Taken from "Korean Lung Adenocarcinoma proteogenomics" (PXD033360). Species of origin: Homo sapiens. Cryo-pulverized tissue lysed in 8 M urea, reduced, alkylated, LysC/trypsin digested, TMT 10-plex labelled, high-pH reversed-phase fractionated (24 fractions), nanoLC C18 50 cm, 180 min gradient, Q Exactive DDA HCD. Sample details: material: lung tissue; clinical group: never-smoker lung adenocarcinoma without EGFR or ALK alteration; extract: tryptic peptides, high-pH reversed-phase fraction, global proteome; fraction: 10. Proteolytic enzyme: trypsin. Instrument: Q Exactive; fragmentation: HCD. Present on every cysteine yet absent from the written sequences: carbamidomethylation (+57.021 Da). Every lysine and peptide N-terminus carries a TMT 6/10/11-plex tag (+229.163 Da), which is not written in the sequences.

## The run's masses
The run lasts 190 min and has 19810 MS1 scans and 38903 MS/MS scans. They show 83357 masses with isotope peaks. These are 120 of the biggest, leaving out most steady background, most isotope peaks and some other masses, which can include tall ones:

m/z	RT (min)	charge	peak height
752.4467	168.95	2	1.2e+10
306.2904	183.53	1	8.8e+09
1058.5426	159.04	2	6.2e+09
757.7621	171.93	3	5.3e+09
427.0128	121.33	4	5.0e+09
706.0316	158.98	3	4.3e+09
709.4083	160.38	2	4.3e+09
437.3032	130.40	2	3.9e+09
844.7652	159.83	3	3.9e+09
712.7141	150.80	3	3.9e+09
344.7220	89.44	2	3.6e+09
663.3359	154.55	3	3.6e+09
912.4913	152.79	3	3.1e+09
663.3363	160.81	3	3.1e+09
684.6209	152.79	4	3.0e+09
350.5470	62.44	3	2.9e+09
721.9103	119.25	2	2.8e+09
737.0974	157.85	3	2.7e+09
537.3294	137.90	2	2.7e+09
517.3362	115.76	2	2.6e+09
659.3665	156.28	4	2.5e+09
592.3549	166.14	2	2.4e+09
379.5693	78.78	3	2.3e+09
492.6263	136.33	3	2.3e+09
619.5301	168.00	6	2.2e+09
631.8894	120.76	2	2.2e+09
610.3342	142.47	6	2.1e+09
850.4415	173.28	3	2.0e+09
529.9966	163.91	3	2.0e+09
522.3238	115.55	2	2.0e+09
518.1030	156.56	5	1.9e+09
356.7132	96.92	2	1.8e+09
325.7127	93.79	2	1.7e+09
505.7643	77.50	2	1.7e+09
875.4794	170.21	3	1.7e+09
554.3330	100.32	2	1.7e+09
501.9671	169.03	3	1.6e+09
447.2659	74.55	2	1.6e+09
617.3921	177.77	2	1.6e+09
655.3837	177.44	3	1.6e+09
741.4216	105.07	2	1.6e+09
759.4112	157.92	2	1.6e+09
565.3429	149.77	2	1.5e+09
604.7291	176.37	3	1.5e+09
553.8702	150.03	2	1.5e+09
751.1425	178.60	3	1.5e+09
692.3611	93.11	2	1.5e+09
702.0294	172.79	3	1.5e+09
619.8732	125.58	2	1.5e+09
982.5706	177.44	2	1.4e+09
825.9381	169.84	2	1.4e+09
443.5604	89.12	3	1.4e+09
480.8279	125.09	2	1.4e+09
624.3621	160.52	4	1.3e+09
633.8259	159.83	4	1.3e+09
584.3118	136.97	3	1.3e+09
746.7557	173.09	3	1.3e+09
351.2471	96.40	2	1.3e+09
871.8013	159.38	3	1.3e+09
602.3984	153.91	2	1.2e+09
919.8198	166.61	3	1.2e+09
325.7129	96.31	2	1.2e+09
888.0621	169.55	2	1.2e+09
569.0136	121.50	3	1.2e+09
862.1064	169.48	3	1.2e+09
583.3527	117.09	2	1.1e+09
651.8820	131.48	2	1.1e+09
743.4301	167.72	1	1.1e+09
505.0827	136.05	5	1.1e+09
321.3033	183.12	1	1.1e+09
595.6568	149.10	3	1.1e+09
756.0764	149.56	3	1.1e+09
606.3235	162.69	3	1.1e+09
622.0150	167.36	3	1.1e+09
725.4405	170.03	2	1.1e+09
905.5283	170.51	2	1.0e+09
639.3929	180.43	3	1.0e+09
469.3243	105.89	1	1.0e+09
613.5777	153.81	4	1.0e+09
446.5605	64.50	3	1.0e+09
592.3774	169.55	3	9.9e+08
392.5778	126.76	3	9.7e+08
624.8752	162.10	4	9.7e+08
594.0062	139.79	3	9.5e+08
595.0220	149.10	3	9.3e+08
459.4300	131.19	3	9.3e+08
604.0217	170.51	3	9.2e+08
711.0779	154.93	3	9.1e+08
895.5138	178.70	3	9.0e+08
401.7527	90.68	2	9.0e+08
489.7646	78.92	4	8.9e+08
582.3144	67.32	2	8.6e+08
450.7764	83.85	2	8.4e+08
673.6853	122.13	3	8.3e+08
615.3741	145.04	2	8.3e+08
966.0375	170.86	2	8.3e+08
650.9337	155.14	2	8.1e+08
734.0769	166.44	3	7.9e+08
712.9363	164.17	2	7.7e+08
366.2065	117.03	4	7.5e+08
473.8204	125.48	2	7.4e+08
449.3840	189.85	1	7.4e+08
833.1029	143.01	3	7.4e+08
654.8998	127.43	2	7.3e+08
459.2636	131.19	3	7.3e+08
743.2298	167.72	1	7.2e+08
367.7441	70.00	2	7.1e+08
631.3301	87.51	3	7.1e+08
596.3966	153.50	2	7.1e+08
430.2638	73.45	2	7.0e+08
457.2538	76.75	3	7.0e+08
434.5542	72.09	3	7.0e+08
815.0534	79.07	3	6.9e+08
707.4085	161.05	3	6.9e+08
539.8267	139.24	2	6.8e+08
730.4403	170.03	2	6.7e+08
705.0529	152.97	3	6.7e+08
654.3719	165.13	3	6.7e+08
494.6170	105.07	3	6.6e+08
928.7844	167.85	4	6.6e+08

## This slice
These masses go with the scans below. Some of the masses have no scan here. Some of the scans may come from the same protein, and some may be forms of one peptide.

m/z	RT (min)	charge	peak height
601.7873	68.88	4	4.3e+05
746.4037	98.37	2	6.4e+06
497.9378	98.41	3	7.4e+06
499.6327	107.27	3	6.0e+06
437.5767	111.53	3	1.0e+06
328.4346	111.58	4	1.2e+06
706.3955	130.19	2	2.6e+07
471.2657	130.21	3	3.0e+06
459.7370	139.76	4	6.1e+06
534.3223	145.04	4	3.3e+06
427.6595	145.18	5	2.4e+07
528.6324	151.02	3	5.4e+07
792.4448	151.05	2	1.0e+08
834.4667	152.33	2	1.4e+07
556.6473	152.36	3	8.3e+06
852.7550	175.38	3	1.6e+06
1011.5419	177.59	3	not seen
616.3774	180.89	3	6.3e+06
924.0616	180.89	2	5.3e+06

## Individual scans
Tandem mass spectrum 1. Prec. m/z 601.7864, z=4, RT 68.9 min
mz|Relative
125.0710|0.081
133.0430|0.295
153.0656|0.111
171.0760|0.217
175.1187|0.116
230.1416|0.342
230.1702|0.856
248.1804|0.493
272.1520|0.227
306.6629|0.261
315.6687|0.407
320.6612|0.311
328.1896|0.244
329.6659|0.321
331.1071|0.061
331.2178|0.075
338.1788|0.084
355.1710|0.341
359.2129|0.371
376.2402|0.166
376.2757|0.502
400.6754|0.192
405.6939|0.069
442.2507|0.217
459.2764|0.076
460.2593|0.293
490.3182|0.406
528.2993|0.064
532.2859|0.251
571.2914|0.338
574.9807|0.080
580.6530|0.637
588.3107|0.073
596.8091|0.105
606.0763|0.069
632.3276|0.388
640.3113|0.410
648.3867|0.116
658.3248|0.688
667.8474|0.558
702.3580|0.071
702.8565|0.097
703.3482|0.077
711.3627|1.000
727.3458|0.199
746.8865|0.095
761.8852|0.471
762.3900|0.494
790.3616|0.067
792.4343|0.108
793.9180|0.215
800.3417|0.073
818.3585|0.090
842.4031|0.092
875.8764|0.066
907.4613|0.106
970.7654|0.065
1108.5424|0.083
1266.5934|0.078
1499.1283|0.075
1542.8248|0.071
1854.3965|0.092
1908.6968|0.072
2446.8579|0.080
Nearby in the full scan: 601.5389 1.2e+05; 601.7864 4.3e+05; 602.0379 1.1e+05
Peptide call: EM(+15.99)ESCTSAAERDGSGTNK
Est. probability: 0.90
Other candidates: none
Protein: Proline dehydrogenase 1, mitochondrial (PRODH, O43272)
Interpreted peaks: 133.0430 -> imm C(cam), 230.1702 -> whole tag, 331.2178 -> a(1), 359.2129 -> b(1), 376.2757 -> y(1), 442.2507 -> b(2)-CH4SO, 490.3182 -> y(2), 532.2859 -> y(8) 2+, 571.2914 -> b(3)-CH4SO, 596.8091 -> y(9) 2+, 632.3276 -> y(10) 2+, 648.3867 -> y(4), 658.3248 -> b(4)-CH4SO, 667.8474 -> y(11) 2+, 702.3580 -> y(12)-H2O 2+, 702.8565 -> y(12)-H2O 2+ 13C, 711.3627 -> y(12) 2+, 761.8852 -> y(13) 2+, 762.3900 -> y(13) 2+ 13C, 792.4343 -> y(6), 818.3585 -> b(5)-CH4SO, 907.4613 -> y(7)

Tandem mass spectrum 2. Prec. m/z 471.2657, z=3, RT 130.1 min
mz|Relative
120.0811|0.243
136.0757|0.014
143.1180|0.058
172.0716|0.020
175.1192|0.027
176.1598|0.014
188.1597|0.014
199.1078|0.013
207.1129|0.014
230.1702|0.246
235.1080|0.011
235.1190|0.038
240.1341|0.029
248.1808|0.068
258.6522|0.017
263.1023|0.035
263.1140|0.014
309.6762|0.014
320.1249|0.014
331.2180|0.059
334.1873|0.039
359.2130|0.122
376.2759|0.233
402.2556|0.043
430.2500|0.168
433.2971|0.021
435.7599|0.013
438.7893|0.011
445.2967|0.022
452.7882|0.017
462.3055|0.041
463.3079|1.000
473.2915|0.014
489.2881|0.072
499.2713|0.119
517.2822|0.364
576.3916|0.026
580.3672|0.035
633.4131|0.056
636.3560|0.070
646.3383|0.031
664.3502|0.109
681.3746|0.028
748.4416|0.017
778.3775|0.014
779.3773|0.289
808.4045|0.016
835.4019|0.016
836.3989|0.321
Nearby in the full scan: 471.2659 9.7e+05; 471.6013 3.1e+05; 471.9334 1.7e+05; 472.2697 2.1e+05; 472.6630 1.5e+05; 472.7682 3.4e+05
Peptide call: EASFDGISK
Est. probability: 0.99
Other candidates: none
Protein: Xaa-Pro dipeptidase (PEPD, P12955)
Interpreted peaks: 120.0811 -> imm F, 207.1129 -> SF-CO internal, 230.1702 -> whole tag, 235.1080 -> SF internal, 263.1023 -> FD internal, 320.1249 -> FDG internal, 331.2180 -> a(1), 359.2130 -> b(1), 376.2759 -> y(1), 402.2556 -> a(2), 430.2500 -> b(2), 445.2967 -> y(2)-H2O, 463.3079 -> y(2), 489.2881 -> a(3), 499.2713 -> b(3)-H2O, 517.2822 -> b(3), 576.3916 -> y(3), 633.4131 -> y(4), 636.3560 -> a(4), 646.3383 -> b(4)-H2O, 664.3502 -> b(4), 748.4416 -> y(5), 779.3773 -> b(5), 808.4045 -> a(6), 836.3989 -> b(6)

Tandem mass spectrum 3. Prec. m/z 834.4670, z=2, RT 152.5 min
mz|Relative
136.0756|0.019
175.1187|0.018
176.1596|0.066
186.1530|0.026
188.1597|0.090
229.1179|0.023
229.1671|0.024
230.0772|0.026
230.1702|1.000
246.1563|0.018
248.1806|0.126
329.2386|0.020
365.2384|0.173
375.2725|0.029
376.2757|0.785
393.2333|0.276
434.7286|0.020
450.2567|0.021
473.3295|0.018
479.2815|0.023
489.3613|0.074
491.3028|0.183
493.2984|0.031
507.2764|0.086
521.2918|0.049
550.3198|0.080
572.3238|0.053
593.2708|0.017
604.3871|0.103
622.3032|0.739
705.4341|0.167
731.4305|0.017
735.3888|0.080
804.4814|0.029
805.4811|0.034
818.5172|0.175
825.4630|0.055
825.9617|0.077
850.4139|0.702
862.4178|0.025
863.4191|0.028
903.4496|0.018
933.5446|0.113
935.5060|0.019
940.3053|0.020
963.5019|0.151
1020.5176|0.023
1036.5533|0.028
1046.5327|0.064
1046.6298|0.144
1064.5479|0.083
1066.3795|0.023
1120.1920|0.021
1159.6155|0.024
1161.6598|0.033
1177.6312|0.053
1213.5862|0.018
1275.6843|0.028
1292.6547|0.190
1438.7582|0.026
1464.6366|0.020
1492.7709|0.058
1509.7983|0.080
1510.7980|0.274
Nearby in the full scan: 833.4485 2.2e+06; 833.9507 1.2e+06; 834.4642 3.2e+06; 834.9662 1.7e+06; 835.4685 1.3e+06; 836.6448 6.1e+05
Peptide call: YNDIDLTIDK
Est. probability: 0.99
Other candidates: none
Protein: Glutamate--cysteine ligase catalytic subunit (GCLC, P48506)
Interpreted peaks: 136.0756 -> imm Y, 229.1179 -> DI internal, 230.0772 -> ND internal, 230.1702 -> whole tag, 365.2384 -> a(1), 376.2757 -> y(1), 393.2333 -> b(1), 479.2815 -> a(2), 491.3028 -> y(2), 507.2764 -> b(2), 572.3238 -> y(8)-H2O 2+, 604.3871 -> y(3), 622.3032 -> b(3), 705.4341 -> y(4), 735.3888 -> b(4), 818.5172 -> y(5), 825.4630 -> precursor-H2O 2+, 825.9617 -> precursor-H2O 2+ 13C, 850.4139 -> b(5), 933.5446 -> y(6), 935.5060 -> a(6), 963.5019 -> b(6), 1036.5533 -> a(7), 1046.5327 -> b(7)-H2O, 1046.6298 -> y(7), 1064.5479 -> b(7), 1159.6155 -> b(8)-H2O, 1161.6598 -> y(8), 1177.6312 -> b(8), 1292.6547 -> b(9)

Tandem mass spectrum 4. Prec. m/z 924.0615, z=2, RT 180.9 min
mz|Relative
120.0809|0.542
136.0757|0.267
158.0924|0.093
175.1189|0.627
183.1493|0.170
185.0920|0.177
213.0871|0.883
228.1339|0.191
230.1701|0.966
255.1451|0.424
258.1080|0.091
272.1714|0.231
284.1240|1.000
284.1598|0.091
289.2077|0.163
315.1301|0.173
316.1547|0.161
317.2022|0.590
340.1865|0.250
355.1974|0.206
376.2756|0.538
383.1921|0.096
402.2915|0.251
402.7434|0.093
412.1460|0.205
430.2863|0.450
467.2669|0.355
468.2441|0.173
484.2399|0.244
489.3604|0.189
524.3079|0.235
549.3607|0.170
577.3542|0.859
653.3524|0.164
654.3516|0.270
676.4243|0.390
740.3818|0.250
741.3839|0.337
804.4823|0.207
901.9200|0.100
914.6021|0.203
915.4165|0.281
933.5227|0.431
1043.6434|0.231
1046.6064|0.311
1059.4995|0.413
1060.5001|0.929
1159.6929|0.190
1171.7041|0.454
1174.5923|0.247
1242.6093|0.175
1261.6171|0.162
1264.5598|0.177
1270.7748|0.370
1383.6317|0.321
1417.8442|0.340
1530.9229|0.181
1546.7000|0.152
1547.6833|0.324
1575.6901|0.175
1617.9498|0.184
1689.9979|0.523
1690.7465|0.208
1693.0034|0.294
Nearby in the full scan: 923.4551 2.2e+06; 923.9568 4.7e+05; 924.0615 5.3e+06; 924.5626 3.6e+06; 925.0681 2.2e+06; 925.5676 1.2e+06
Peptide call: SLFVQELLLSTLVR
Est. probability: 0.99
Other candidates: none
Protein: E3 ubiquitin-protein ligase KCMF1 (KCMF1, Q9P0J7)
Interpreted peaks: 120.0809 -> imm F, 158.0924 -> y(1)-NH3, 175.1189 -> y(1), 230.1701 -> whole tag, 289.2077 -> a(1), 317.2022 -> b(1), 402.2915 -> a(2), 430.2863 -> b(2), 549.3607 -> a(3), 577.3542 -> b(3), 676.4243 -> b(4), 804.4823 -> b(5), 914.6021 -> y(8), 933.5227 -> b(6), 1043.6434 -> y(9), 1046.6064 -> b(7), 1159.6929 -> b(8), 1171.7041 -> y(10), 1270.7748 -> y(11), 1417.8442 -> y(12), 1530.9229 -> y(13)

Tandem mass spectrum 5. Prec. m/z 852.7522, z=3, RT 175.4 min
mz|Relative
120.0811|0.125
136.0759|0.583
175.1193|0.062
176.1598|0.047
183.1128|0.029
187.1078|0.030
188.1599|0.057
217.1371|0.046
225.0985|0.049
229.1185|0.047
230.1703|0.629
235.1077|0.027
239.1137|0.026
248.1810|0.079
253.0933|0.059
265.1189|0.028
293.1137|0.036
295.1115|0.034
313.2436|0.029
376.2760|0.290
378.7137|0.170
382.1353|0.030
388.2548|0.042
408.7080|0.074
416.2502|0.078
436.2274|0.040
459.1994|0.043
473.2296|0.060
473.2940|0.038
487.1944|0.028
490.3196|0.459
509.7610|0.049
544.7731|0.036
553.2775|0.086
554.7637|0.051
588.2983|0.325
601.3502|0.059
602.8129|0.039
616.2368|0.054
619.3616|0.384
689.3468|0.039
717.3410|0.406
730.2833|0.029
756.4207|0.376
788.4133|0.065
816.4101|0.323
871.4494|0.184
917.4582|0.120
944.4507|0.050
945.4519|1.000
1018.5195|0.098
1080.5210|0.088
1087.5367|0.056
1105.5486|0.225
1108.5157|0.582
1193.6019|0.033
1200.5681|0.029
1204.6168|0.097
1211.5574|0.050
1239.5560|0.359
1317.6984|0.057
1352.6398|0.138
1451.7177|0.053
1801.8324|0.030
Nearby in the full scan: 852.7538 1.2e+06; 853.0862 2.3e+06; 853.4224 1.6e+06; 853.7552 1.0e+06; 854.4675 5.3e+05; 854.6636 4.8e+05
Peptide call: WGDEVEYMLVSFDHENK
Est. probability: 0.99
Other candidates: none
Protein: Glutamate--cysteine ligase catalytic subunit (GCLC, P48506)
Interpreted peaks: 120.0811 -> imm F, 136.0759 -> imm Y, 187.1078 -> VS internal, 225.0985 -> DH-CO internal, 229.1185 -> EV internal, 230.1703 -> whole tag, 235.1077 -> SF internal, 253.0933 -> DH internal, 265.1189 -> EY-CO internal, 293.1137 -> EY internal, 295.1115 -> YM internal, 376.2760 -> y(1), 378.7137 -> y(4) 2+, 382.1353 -> DHE internal, 388.2548 -> a(1), 416.2502 -> b(1), 436.2274 -> y(5) 2+, 473.2940 -> y(2)-NH3, 487.1944 -> SFDH internal, 490.3196 -> y(2), 509.7610 -> y(6) 2+, 553.2775 -> y(7) 2+, 588.2983 -> b(3), 601.3502 -> y(3)-H2O, 602.8129 -> y(8) 2+, 619.3616 -> y(3), 689.3468 -> a(4), 717.3410 -> b(4), 756.4207 -> y(4), 788.4133 -> a(5), 816.4101 -> b(5), 871.4494 -> y(5), 917.4582 -> a(6), 945.4519 -> b(6), 1018.5195 -> y(6), 1080.5210 -> a(7), 1087.5367 -> y(7)-H2O, 1105.5486 -> y(7), 1108.5157 -> b(7), 1204.6168 -> y(8), 1211.5574 -> a(8), 1239.5560 -> b(8), 1317.6984 -> y(9), 1352.6398 -> b(9), 1451.7177 -> b(10)

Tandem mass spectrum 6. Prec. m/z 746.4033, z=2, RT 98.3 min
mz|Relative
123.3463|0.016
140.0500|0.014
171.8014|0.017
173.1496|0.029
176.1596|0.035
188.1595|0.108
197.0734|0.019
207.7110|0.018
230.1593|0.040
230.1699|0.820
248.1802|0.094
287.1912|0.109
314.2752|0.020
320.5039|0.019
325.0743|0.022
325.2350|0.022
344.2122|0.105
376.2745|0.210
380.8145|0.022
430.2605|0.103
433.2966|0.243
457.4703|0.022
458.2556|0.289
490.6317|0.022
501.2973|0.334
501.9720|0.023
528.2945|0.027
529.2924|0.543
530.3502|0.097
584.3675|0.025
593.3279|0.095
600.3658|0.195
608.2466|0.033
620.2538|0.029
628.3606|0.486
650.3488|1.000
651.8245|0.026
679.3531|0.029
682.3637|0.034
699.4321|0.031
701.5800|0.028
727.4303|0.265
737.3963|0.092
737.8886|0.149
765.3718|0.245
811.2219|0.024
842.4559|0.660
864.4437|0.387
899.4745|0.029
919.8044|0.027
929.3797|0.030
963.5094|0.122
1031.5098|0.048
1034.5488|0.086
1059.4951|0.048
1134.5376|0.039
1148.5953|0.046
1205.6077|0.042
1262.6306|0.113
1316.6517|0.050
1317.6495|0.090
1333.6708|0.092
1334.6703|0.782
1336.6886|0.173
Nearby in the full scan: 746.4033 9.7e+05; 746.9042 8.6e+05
Peptide call: GGNAVVDGCGK
Est. probability: 0.99
Other candidates: none
Protein: Glutamate--cysteine ligase catalytic subunit (GCLC, P48506)
Interpreted peaks: 230.1699 -> whole tag, 287.1912 -> b(1), 344.2122 -> b(2), 376.2745 -> y(1), 430.2605 -> a(3), 433.2966 -> y(2), 458.2556 -> b(3), 501.2973 -> a(4), 529.2924 -> b(4), 593.3279 -> y(3), 600.3658 -> a(5), 628.3606 -> b(5), 650.3488 -> y(4), 699.4321 -> a(6), 727.4303 -> b(6), 737.3963 -> precursor-H2O 2+, 737.8886 -> precursor-NH3 2+, 765.3718 -> y(5), 842.4559 -> b(7), 864.4437 -> y(6), 899.4745 -> b(8), 963.5094 -> y(7), 1034.5488 -> y(8), 1148.5953 -> y(9), 1205.6077 -> y(10)

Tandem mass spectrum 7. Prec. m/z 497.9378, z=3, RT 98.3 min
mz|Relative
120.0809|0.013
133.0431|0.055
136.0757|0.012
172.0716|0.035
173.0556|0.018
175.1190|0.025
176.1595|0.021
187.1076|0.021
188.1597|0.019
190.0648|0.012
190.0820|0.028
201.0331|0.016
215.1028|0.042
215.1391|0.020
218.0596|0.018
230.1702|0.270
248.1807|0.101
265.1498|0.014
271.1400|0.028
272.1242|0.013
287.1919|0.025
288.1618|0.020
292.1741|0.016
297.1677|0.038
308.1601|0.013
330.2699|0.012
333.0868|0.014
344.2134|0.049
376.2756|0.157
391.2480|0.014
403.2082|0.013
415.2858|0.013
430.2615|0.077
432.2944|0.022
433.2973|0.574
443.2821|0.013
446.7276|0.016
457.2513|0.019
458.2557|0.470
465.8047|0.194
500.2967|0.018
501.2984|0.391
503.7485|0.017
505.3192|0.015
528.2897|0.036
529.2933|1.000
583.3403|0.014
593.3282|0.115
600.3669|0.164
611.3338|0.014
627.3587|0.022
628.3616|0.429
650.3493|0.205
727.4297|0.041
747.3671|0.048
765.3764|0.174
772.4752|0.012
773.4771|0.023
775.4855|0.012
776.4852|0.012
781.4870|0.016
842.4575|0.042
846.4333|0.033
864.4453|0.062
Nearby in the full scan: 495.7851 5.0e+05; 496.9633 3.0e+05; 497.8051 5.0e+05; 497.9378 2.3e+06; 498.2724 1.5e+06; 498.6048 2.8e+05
The same neutral mass as scan 6, at another charge and at about the same time. Shared peaks include that scan's b(6), b(7), y(1), y(2), y(3), y(4), y(5) and y(6).
Peptide call: GGNAVVDGCGK
Est. probability: 0.99
Other candidates: none
Protein: Glutamate--cysteine ligase catalytic subunit (GCLC, P48506)
Interpreted peaks: 133.0431 -> imm C(cam), 172.0716 -> GN internal, 173.0556 -> DG internal, 187.1076 -> VD-CO internal, 190.0648 -> GC-CO internal, 215.1028 -> VD internal, 218.0596 -> GC internal, 230.1702 -> whole tag, 272.1242 -> VDG internal, 287.1919 -> b(1), 297.1677 -> y(3) 2+, 333.0868 -> DGC internal, 344.2134 -> b(2), 376.2756 -> y(1), 415.2858 -> y(2)-H2O, 430.2615 -> a(3), 433.2973 -> y(2), 458.2557 -> b(3), 501.2984 -> a(4), 529.2933 -> b(4), 593.3282 -> y(3), 600.3669 -> a(5), 611.3338 -> b(5)-NH3, 628.3616 -> b(5), 650.3493 -> y(4), 727.4297 -> b(6), 747.3671 -> y(5)-H2O, 765.3764 -> y(5), 842.4575 -> b(7), 846.4333 -> y(6)-H2O, 864.4453 -> y(6)

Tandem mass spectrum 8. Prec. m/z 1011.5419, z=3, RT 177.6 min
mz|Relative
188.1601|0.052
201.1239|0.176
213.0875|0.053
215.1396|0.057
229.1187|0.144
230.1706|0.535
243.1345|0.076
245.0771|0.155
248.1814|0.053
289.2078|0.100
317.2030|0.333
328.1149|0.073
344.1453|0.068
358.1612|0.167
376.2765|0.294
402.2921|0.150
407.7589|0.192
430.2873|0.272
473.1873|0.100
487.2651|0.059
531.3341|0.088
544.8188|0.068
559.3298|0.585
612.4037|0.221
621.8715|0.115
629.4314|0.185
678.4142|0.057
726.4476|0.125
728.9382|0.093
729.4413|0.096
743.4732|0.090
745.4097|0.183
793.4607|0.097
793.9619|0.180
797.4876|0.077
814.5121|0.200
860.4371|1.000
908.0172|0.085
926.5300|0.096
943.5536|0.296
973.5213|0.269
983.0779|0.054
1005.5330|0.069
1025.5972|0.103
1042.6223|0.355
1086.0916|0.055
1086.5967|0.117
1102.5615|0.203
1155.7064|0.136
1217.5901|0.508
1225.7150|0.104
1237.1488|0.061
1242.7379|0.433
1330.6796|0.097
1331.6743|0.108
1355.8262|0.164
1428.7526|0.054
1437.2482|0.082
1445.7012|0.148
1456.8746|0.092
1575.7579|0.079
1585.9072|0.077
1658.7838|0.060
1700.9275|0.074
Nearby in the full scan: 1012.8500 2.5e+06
Peptide call: SIEWDLEDLDETISIVEANPRK with an M+2 precursor
Est. probability: 0.99
Other candidates: none
Protein: Syntaxin-6 (STX6, O43752)
Interpreted peaks: 201.1239 -> IS internal, 215.1396 -> TI internal, 229.1187 -> DL internal, 230.1706 -> whole tag, 243.1345 -> IE internal, 245.0771 -> ED internal, 289.2078 -> a(1), 317.2030 -> b(1), 344.1453 -> DLD internal, 358.1612 -> DLE internal, 376.2765 -> y(1), 402.2921 -> a(2), 407.7589 -> y(5) 2+, 430.2873 -> b(2), 473.1873 -> DLED internal, 531.3341 -> a(3), 559.3298 -> b(3), 612.4037 -> y(3)-NH3, 621.8715 -> y(9) 2+, 629.4314 -> y(3), 678.4142 -> y(10) 2+, 726.4476 -> y(4)-NH3, 728.9382 -> y(11) 2+, 729.4413 -> y(11) 2+ 13C, 743.4732 -> y(4), 745.4097 -> b(4), 793.4607 -> y(12) 2+, 793.9619 -> y(12) 2+ 13C, 797.4876 -> y(5)-NH3, 814.5121 -> y(5), 860.4371 -> b(5), 926.5300 -> y(6)-NH3, 943.5536 -> y(6), 973.5213 -> b(6), 1025.5972 -> y(7)-NH3, 1042.6223 -> y(7), 1086.0916 -> y(17) 2+, 1086.5967 -> y(17) 2+ 13C, 1102.5615 -> b(7), 1155.7064 -> y(8), 1217.5901 -> b(8), 1225.7150 -> y(9)-NH3, 1242.7379 -> y(9), 1330.6796 -> b(9), 1331.6743 -> b(9) 13C, 1355.8262 -> y(10), 1445.7012 -> b(10), 1456.8746 -> y(11), 1585.9072 -> y(12), 1700.9275 -> y(13)

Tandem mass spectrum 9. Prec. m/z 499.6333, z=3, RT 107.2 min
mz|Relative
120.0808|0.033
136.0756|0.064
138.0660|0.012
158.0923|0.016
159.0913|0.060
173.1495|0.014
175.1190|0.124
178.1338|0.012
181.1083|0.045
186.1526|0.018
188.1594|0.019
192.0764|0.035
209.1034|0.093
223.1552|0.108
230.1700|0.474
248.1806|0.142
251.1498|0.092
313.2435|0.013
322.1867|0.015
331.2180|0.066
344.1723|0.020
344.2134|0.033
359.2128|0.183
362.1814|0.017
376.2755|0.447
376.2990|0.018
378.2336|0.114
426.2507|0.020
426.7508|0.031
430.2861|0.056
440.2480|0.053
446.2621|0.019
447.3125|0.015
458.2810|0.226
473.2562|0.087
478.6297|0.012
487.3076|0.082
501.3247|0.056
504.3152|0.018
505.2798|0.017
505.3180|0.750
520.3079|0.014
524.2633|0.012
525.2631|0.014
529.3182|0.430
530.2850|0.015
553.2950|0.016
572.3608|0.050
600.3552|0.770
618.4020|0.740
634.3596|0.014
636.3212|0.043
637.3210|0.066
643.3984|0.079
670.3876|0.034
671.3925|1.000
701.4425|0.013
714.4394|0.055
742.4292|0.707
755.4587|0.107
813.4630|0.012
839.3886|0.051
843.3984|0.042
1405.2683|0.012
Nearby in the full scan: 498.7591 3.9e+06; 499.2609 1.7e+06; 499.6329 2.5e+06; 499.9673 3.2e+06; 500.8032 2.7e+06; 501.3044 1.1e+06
Peptide call: EVAAAAHLEK
Est. probability: 0.99
Other candidates: none
Protein: Phosphoprotein associated with glycosphingolipid-enriched microdomains 1 (PAG1, Q9NWQ8)
Interpreted peaks: 181.1083 -> AH-CO internal, 209.1034 -> AH internal, 223.1552 -> HL-CO internal, 230.1700 -> whole tag, 251.1498 -> HL internal, 322.1867 -> AHL internal, 331.2180 -> a(1), 359.2128 -> b(1), 376.2755 -> y(1), 378.2336 -> y(4) 2+, 430.2861 -> a(2), 440.2480 -> b(7) 2+, 458.2810 -> b(2), 487.3076 -> y(2)-H2O, 501.3247 -> a(3), 505.3180 -> y(2), 520.3079 -> y(8) 2+, 529.3182 -> b(3), 572.3608 -> a(4), 600.3552 -> b(4), 618.4020 -> y(3), 643.3984 -> a(5), 671.3925 -> b(5), 714.4394 -> a(6), 742.4292 -> b(6), 755.4587 -> y(4)

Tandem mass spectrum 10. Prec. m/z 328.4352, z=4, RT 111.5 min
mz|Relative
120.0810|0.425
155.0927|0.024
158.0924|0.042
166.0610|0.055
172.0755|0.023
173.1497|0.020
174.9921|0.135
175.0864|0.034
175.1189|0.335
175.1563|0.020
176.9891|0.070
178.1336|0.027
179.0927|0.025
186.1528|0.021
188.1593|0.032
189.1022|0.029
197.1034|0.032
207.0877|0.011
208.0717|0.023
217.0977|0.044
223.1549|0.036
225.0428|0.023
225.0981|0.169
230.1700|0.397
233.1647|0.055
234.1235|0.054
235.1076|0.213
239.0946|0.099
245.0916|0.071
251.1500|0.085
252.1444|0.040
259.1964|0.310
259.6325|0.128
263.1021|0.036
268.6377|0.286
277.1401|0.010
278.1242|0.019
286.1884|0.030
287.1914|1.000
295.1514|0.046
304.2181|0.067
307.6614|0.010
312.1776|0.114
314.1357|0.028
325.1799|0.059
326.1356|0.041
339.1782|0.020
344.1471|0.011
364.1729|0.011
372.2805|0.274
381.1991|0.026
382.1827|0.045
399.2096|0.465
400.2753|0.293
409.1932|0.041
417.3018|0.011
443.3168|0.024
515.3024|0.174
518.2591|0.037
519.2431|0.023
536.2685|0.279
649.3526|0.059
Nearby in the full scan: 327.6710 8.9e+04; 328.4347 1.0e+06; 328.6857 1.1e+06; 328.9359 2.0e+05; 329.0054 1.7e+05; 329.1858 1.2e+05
Peptide call: GLDFLHSHR
Est. probability: 0.99
Other candidates: none
Protein: Cyclin-dependent kinase 6 (CDK6, Q00534)
Interpreted peaks: 120.0810 -> imm F, 158.0924 -> y(1)-NH3, 175.1189 -> y(1), 197.1034 -> HS-CO internal, 207.0877 -> HS-H2O internal, 223.1549 -> LH-CO internal, 225.0981 -> HS internal, 230.1700 -> whole tag, 235.1076 -> DF-CO internal, 251.1500 -> LH internal, 259.1964 -> a(1), 259.6325 -> y(4)-H2O 2+, 263.1021 -> DF internal, 268.6377 -> y(4) 2+, 287.1914 -> b(1), 295.1514 -> y(2)-NH3, 312.1776 -> y(2), 325.1799 -> y(5) 2+, 372.2805 -> a(2), 381.1991 -> y(3)-H2O, 382.1827 -> y(3)-NH3, 399.2096 -> y(3), 400.2753 -> b(2), 515.3024 -> b(3), 518.2591 -> y(4)-H2O, 519.2431 -> y(4)-NH3, 536.2685 -> y(4), 649.3526 -> y(5)

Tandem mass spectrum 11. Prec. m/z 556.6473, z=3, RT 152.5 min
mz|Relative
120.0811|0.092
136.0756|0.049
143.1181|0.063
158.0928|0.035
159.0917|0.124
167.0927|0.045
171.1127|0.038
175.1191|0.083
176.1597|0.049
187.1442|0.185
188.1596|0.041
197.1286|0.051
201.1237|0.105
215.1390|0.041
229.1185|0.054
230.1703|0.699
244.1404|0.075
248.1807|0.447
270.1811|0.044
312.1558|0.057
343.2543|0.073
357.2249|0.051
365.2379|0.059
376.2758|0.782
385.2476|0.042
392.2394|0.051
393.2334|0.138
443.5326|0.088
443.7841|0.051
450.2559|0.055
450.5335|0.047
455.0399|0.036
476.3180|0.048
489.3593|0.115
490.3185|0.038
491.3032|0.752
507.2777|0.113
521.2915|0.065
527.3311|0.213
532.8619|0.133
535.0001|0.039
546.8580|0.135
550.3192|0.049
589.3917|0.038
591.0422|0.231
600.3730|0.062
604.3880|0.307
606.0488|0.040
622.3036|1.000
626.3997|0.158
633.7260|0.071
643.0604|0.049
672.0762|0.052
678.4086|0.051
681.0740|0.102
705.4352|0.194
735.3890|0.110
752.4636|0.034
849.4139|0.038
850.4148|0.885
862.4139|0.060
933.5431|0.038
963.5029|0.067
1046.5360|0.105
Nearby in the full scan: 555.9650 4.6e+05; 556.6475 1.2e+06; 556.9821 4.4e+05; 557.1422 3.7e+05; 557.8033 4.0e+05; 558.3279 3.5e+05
The same neutral mass as scan 3, at another charge and at about the same time. Recurring here: that scan's b(4), b(5), b(6), y(1), y(2), y(3), y(4) and y(6).
Peptide call: YNDIDLTIDK
Est. probability: 0.99
Other candidates: none
Protein: Glutamate--cysteine ligase catalytic subunit (GCLC, P48506)
Interpreted peaks: 136.0756 -> imm Y, 187.1442 -> LT-CO internal, 197.1286 -> LT-H2O internal, 201.1237 -> DI-CO internal, 215.1390 -> LT internal, 229.1185 -> DI internal, 230.1703 -> whole tag, 365.2379 -> a(1), 376.2758 -> y(1), 393.2334 -> b(1), 491.3032 -> y(2), 507.2777 -> b(2), 604.3880 -> y(3), 622.3036 -> b(3), 705.4352 -> y(4), 735.3890 -> b(4), 850.4148 -> b(5), 933.5431 -> y(6), 963.5029 -> b(6), 1046.5360 -> b(7)-H2O

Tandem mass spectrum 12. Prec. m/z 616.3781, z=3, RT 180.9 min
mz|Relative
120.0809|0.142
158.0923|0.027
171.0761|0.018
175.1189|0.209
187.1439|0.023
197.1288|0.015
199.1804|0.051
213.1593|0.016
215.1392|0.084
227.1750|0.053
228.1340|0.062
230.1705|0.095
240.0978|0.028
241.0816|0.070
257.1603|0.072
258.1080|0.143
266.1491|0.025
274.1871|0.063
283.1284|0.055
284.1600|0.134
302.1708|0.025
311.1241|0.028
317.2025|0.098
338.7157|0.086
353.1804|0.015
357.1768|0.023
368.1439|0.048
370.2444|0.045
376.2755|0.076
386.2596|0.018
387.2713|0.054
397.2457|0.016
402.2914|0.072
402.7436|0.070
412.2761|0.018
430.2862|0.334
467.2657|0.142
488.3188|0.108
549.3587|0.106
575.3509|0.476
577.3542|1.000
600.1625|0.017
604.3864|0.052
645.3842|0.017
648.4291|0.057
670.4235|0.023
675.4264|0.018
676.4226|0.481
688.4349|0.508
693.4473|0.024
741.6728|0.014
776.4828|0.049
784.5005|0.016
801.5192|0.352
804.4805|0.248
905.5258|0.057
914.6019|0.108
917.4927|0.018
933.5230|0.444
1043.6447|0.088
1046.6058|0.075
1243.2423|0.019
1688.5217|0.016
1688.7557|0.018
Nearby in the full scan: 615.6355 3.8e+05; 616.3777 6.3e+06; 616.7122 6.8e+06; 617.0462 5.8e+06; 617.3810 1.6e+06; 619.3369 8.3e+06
Same neutral mass as scan 4, in a different charge state and at about the same time. Shared peaks include scan 4's b(3), b(4), b(5), b(6), b(7), y(1), y(8) and y(9).
Peptide call: SLFVQELLLSTLVR
Est. probability: 0.99
Other candidates: none
Protein: E3 ubiquitin-protein ligase KCMF1 (KCMF1, Q9P0J7)
Interpreted peaks: 120.0809 -> imm F, 158.0923 -> y(1)-NH3, 175.1189 -> y(1), 187.1439 -> TL-CO internal, 197.1288 -> TL-H2O internal, 199.1804 -> LL-CO internal, 213.1593 -> LV internal, 215.1392 -> TL internal, 227.1750 -> LL internal, 228.1340 -> VQ internal, 230.1705 -> whole tag, 240.0978 -> QE-H2O internal, 257.1603 -> y(2)-NH3, 258.1080 -> QE internal, 274.1871 -> y(2), 284.1600 -> LST-H2O internal, 302.1708 -> LST internal, 317.2025 -> b(1), 357.1768 -> VQE internal, 370.2444 -> y(3)-NH3, 387.2713 -> y(3), 402.2914 -> a(2), 412.2761 -> b(2)-H2O, 430.2862 -> b(2), 488.3188 -> y(4), 549.3587 -> a(3), 575.3509 -> y(5), 577.3542 -> b(3), 648.4291 -> a(4), 670.4235 -> y(6)-H2O, 676.4226 -> b(4), 688.4349 -> y(6), 776.4828 -> a(5), 801.5192 -> y(7), 804.4805 -> b(5), 905.5258 -> a(6), 914.6019 -> y(8), 933.5230 -> b(6), 1043.6447 -> y(9), 1046.6058 -> b(7)

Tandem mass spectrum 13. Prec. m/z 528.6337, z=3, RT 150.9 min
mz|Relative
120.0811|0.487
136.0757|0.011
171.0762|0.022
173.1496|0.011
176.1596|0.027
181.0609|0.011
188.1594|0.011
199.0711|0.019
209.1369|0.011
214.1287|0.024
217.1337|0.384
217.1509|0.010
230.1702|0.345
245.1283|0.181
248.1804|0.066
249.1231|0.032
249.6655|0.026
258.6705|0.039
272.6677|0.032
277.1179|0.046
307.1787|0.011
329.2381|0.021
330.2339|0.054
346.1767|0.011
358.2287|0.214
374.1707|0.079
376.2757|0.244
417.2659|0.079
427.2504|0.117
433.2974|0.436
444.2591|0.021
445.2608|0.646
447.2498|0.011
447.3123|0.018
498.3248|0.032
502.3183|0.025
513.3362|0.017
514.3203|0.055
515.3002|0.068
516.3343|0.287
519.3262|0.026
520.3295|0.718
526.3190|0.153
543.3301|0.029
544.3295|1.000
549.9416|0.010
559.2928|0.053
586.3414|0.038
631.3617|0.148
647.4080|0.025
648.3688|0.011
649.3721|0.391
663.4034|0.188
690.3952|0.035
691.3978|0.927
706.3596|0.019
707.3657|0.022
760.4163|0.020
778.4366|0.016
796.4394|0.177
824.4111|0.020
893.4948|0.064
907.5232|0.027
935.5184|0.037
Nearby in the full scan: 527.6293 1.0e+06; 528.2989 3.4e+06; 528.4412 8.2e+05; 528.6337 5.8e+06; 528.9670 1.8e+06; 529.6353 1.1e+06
Peptide call: QSVFPFESGK
Est. probability: 0.99
Other candidates: none
Protein: Galectin-3 (LGALS3, P17931)
Interpreted peaks: 120.0811 -> imm F, 217.1337 -> FP-CO internal, 217.1509 -> y(2) 2+, 230.1702 -> whole tag, 245.1283 -> FP internal, 249.1231 -> FE-CO internal, 277.1179 -> FE internal, 330.2339 -> a(1), 358.2287 -> b(1), 374.1707 -> PFE internal, 376.2757 -> y(1), 417.2659 -> a(2), 427.2504 -> b(2)-H2O, 433.2974 -> y(2), 445.2608 -> b(2), 447.2498 -> y(6) 2+, 502.3183 -> y(3)-H2O, 516.3343 -> a(3), 520.3295 -> y(3), 526.3190 -> b(3)-H2O, 544.3295 -> b(3), 631.3617 -> y(4)-H2O, 649.3721 -> y(4), 663.4034 -> a(4), 691.3978 -> b(4), 778.4366 -> y(5)-H2O, 796.4394 -> y(5), 893.4948 -> y(6), 907.5232 -> a(6), 935.5184 -> b(6)

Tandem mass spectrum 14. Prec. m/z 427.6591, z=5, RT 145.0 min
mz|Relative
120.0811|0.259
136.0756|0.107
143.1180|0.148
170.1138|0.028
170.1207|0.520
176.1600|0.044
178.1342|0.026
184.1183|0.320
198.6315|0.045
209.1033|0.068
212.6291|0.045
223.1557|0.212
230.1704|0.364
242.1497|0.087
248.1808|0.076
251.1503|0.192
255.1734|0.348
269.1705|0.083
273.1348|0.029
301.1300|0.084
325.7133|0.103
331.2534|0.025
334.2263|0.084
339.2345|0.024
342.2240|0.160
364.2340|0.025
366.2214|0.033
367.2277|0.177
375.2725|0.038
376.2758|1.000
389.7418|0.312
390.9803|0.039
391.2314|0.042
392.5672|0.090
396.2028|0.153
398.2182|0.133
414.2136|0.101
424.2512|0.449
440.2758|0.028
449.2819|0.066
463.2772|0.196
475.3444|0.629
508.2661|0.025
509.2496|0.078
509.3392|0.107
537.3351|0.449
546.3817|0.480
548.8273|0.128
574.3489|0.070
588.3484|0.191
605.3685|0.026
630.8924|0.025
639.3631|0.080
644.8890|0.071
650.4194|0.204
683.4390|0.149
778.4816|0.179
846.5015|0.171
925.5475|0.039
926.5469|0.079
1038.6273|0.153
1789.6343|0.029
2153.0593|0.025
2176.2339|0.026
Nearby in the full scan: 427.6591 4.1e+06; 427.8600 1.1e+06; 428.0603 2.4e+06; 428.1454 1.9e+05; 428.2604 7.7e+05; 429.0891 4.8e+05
Peptide call: HGILQFLHIYHAVK
Est. probability: 0.99
Other candidates: none
Protein: Glutamate--cysteine ligase catalytic subunit (GCLC, P48506)
Interpreted peaks: 120.0811 -> imm F, 136.0756 -> imm Y, 184.1183 -> b(1) 2+, 209.1033 -> HA internal, 212.6291 -> b(2) 2+, 223.1557 -> LH-CO internal, 230.1704 -> whole tag, 242.1497 -> LQ internal, 251.1503 -> LH internal, 269.1705 -> b(3) 2+, 273.1348 -> YH-CO internal, 301.1300 -> YH internal, 325.7133 -> b(4) 2+, 339.2345 -> a(1), 342.2240 -> y(4) 2+, 364.2340 -> LHI internal, 366.2214 -> y(7) 3+, 367.2277 -> b(1), 376.2758 -> y(1), 389.7418 -> b(5) 2+, 392.5672 -> b(8) 3+, 398.2182 -> FLH internal, 414.2136 -> HIY internal, 424.2512 -> b(2), 463.2772 -> b(6) 2+, 475.3444 -> y(2), 509.3392 -> a(3), 537.3351 -> b(3), 546.3817 -> y(3), 548.8273 -> y(7) 2+, 588.3484 -> b(8) 2+, 605.3685 -> y(8) 2+, 644.8890 -> b(9) 2+, 650.4194 -> b(4), 683.4390 -> y(4), 778.4816 -> b(5), 846.5015 -> y(5), 925.5475 -> b(6), 1038.6273 -> b(7)

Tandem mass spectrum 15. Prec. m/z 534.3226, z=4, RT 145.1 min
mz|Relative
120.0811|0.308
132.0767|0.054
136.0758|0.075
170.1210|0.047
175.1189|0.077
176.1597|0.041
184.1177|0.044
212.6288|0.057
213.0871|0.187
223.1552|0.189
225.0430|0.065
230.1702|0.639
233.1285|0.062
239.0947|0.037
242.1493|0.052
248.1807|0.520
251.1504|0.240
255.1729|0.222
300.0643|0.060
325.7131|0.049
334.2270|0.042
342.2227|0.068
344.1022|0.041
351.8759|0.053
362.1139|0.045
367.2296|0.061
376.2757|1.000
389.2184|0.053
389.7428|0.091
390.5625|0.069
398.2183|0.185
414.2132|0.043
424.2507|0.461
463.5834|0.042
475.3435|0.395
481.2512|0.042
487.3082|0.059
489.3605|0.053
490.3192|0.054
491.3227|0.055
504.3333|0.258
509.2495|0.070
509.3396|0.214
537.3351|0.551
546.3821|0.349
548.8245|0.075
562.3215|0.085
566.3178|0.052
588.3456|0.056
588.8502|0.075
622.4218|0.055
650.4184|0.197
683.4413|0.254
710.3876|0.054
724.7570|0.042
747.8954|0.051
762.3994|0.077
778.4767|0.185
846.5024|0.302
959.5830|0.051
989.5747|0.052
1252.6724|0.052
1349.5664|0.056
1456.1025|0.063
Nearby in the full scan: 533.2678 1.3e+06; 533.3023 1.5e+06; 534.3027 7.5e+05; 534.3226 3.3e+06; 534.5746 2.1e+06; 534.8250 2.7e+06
Same neutral mass as scan 14, in a different charge state and at about the same time. Shared peaks include that scan's b(8) 2+, y(1), y(2), y(3), y(4), y(4) 2+, y(5) and y(7) 2+.
Peptide call: HGILQFLHIYHAVK
Est. probability: 0.99
Other candidates: none
Protein: Glutamate--cysteine ligase catalytic subunit (GCLC, P48506)
Interpreted peaks: 120.0811 -> imm F, 136.0758 -> imm Y, 184.1177 -> b(1) 2+, 212.6288 -> b(2) 2+, 223.1552 -> LH-CO internal, 230.1702 -> whole tag, 242.1493 -> LQ internal, 251.1504 -> LH internal, 325.7131 -> b(4) 2+, 342.2227 -> y(4) 2+, 367.2296 -> b(1), 376.2757 -> y(1), 389.2184 -> LQF internal, 389.7428 -> b(5) 2+, 398.2183 -> FLH internal, 414.2132 -> HIY internal, 424.2507 -> b(2), 475.3435 -> y(2), 509.3396 -> a(3), 537.3351 -> b(3), 546.3821 -> y(3), 548.8245 -> y(7) 2+, 588.3456 -> b(8) 2+, 588.8502 -> b(8) 2+ 13C, 622.4218 -> a(4), 650.4184 -> b(4), 683.4413 -> y(4), 778.4767 -> b(5), 846.5024 -> y(5), 959.5830 -> y(6)

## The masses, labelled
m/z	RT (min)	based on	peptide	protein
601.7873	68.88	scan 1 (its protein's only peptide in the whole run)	EM(+15.99)ESCTSAAERDGSGTNK	PRODH (rests on one peptide)
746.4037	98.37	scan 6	GGNAVVDGCGK	GCLC
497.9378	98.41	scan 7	GGNAVVDGCGK	GCLC
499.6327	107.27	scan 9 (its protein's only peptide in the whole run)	EVAAAAHLEK	PAG1 (rests on one peptide)
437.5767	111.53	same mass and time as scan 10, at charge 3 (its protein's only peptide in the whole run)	GLDFLHSHR	CDK6 (rests on one peptide)
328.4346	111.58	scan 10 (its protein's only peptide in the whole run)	GLDFLHSHR	CDK6 (rests on one peptide)
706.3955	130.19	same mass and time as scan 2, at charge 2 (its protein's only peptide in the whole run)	EASFDGISK	PEPD (rests on one peptide)
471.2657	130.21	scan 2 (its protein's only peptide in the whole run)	EASFDGISK	PEPD (rests on one peptide)
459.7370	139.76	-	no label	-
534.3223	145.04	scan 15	HGILQFLHIYHAVK	GCLC
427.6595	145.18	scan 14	HGILQFLHIYHAVK	GCLC
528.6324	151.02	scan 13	QSVFPFESGK	LGALS3
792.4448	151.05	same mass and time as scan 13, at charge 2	QSVFPFESGK	LGALS3
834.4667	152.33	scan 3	YNDIDLTIDK	GCLC
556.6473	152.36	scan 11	YNDIDLTIDK	GCLC
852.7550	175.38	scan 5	WGDEVEYMLVSFDHENK	GCLC
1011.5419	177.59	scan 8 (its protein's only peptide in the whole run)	SIEWDLEDLDETISIVEANPRK with an M+2 precursor	STX6 (rests on one peptide)
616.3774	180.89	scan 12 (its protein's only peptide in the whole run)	SLFVQELLLSTLVR	KCMF1 (rests on one peptide)
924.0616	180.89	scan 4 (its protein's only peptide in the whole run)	SLFVQELLLSTLVR	KCMF1 (rests on one peptide)

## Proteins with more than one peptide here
- Scans 3, 5, 6, 7, 11, 14 and 15: 4 peptides of Glutamate--cysteine ligase catalytic subunit (GCLC, P48506). These scans cover residues 25-38, 47-63, 343-352 and 493-503 of its 637 residues.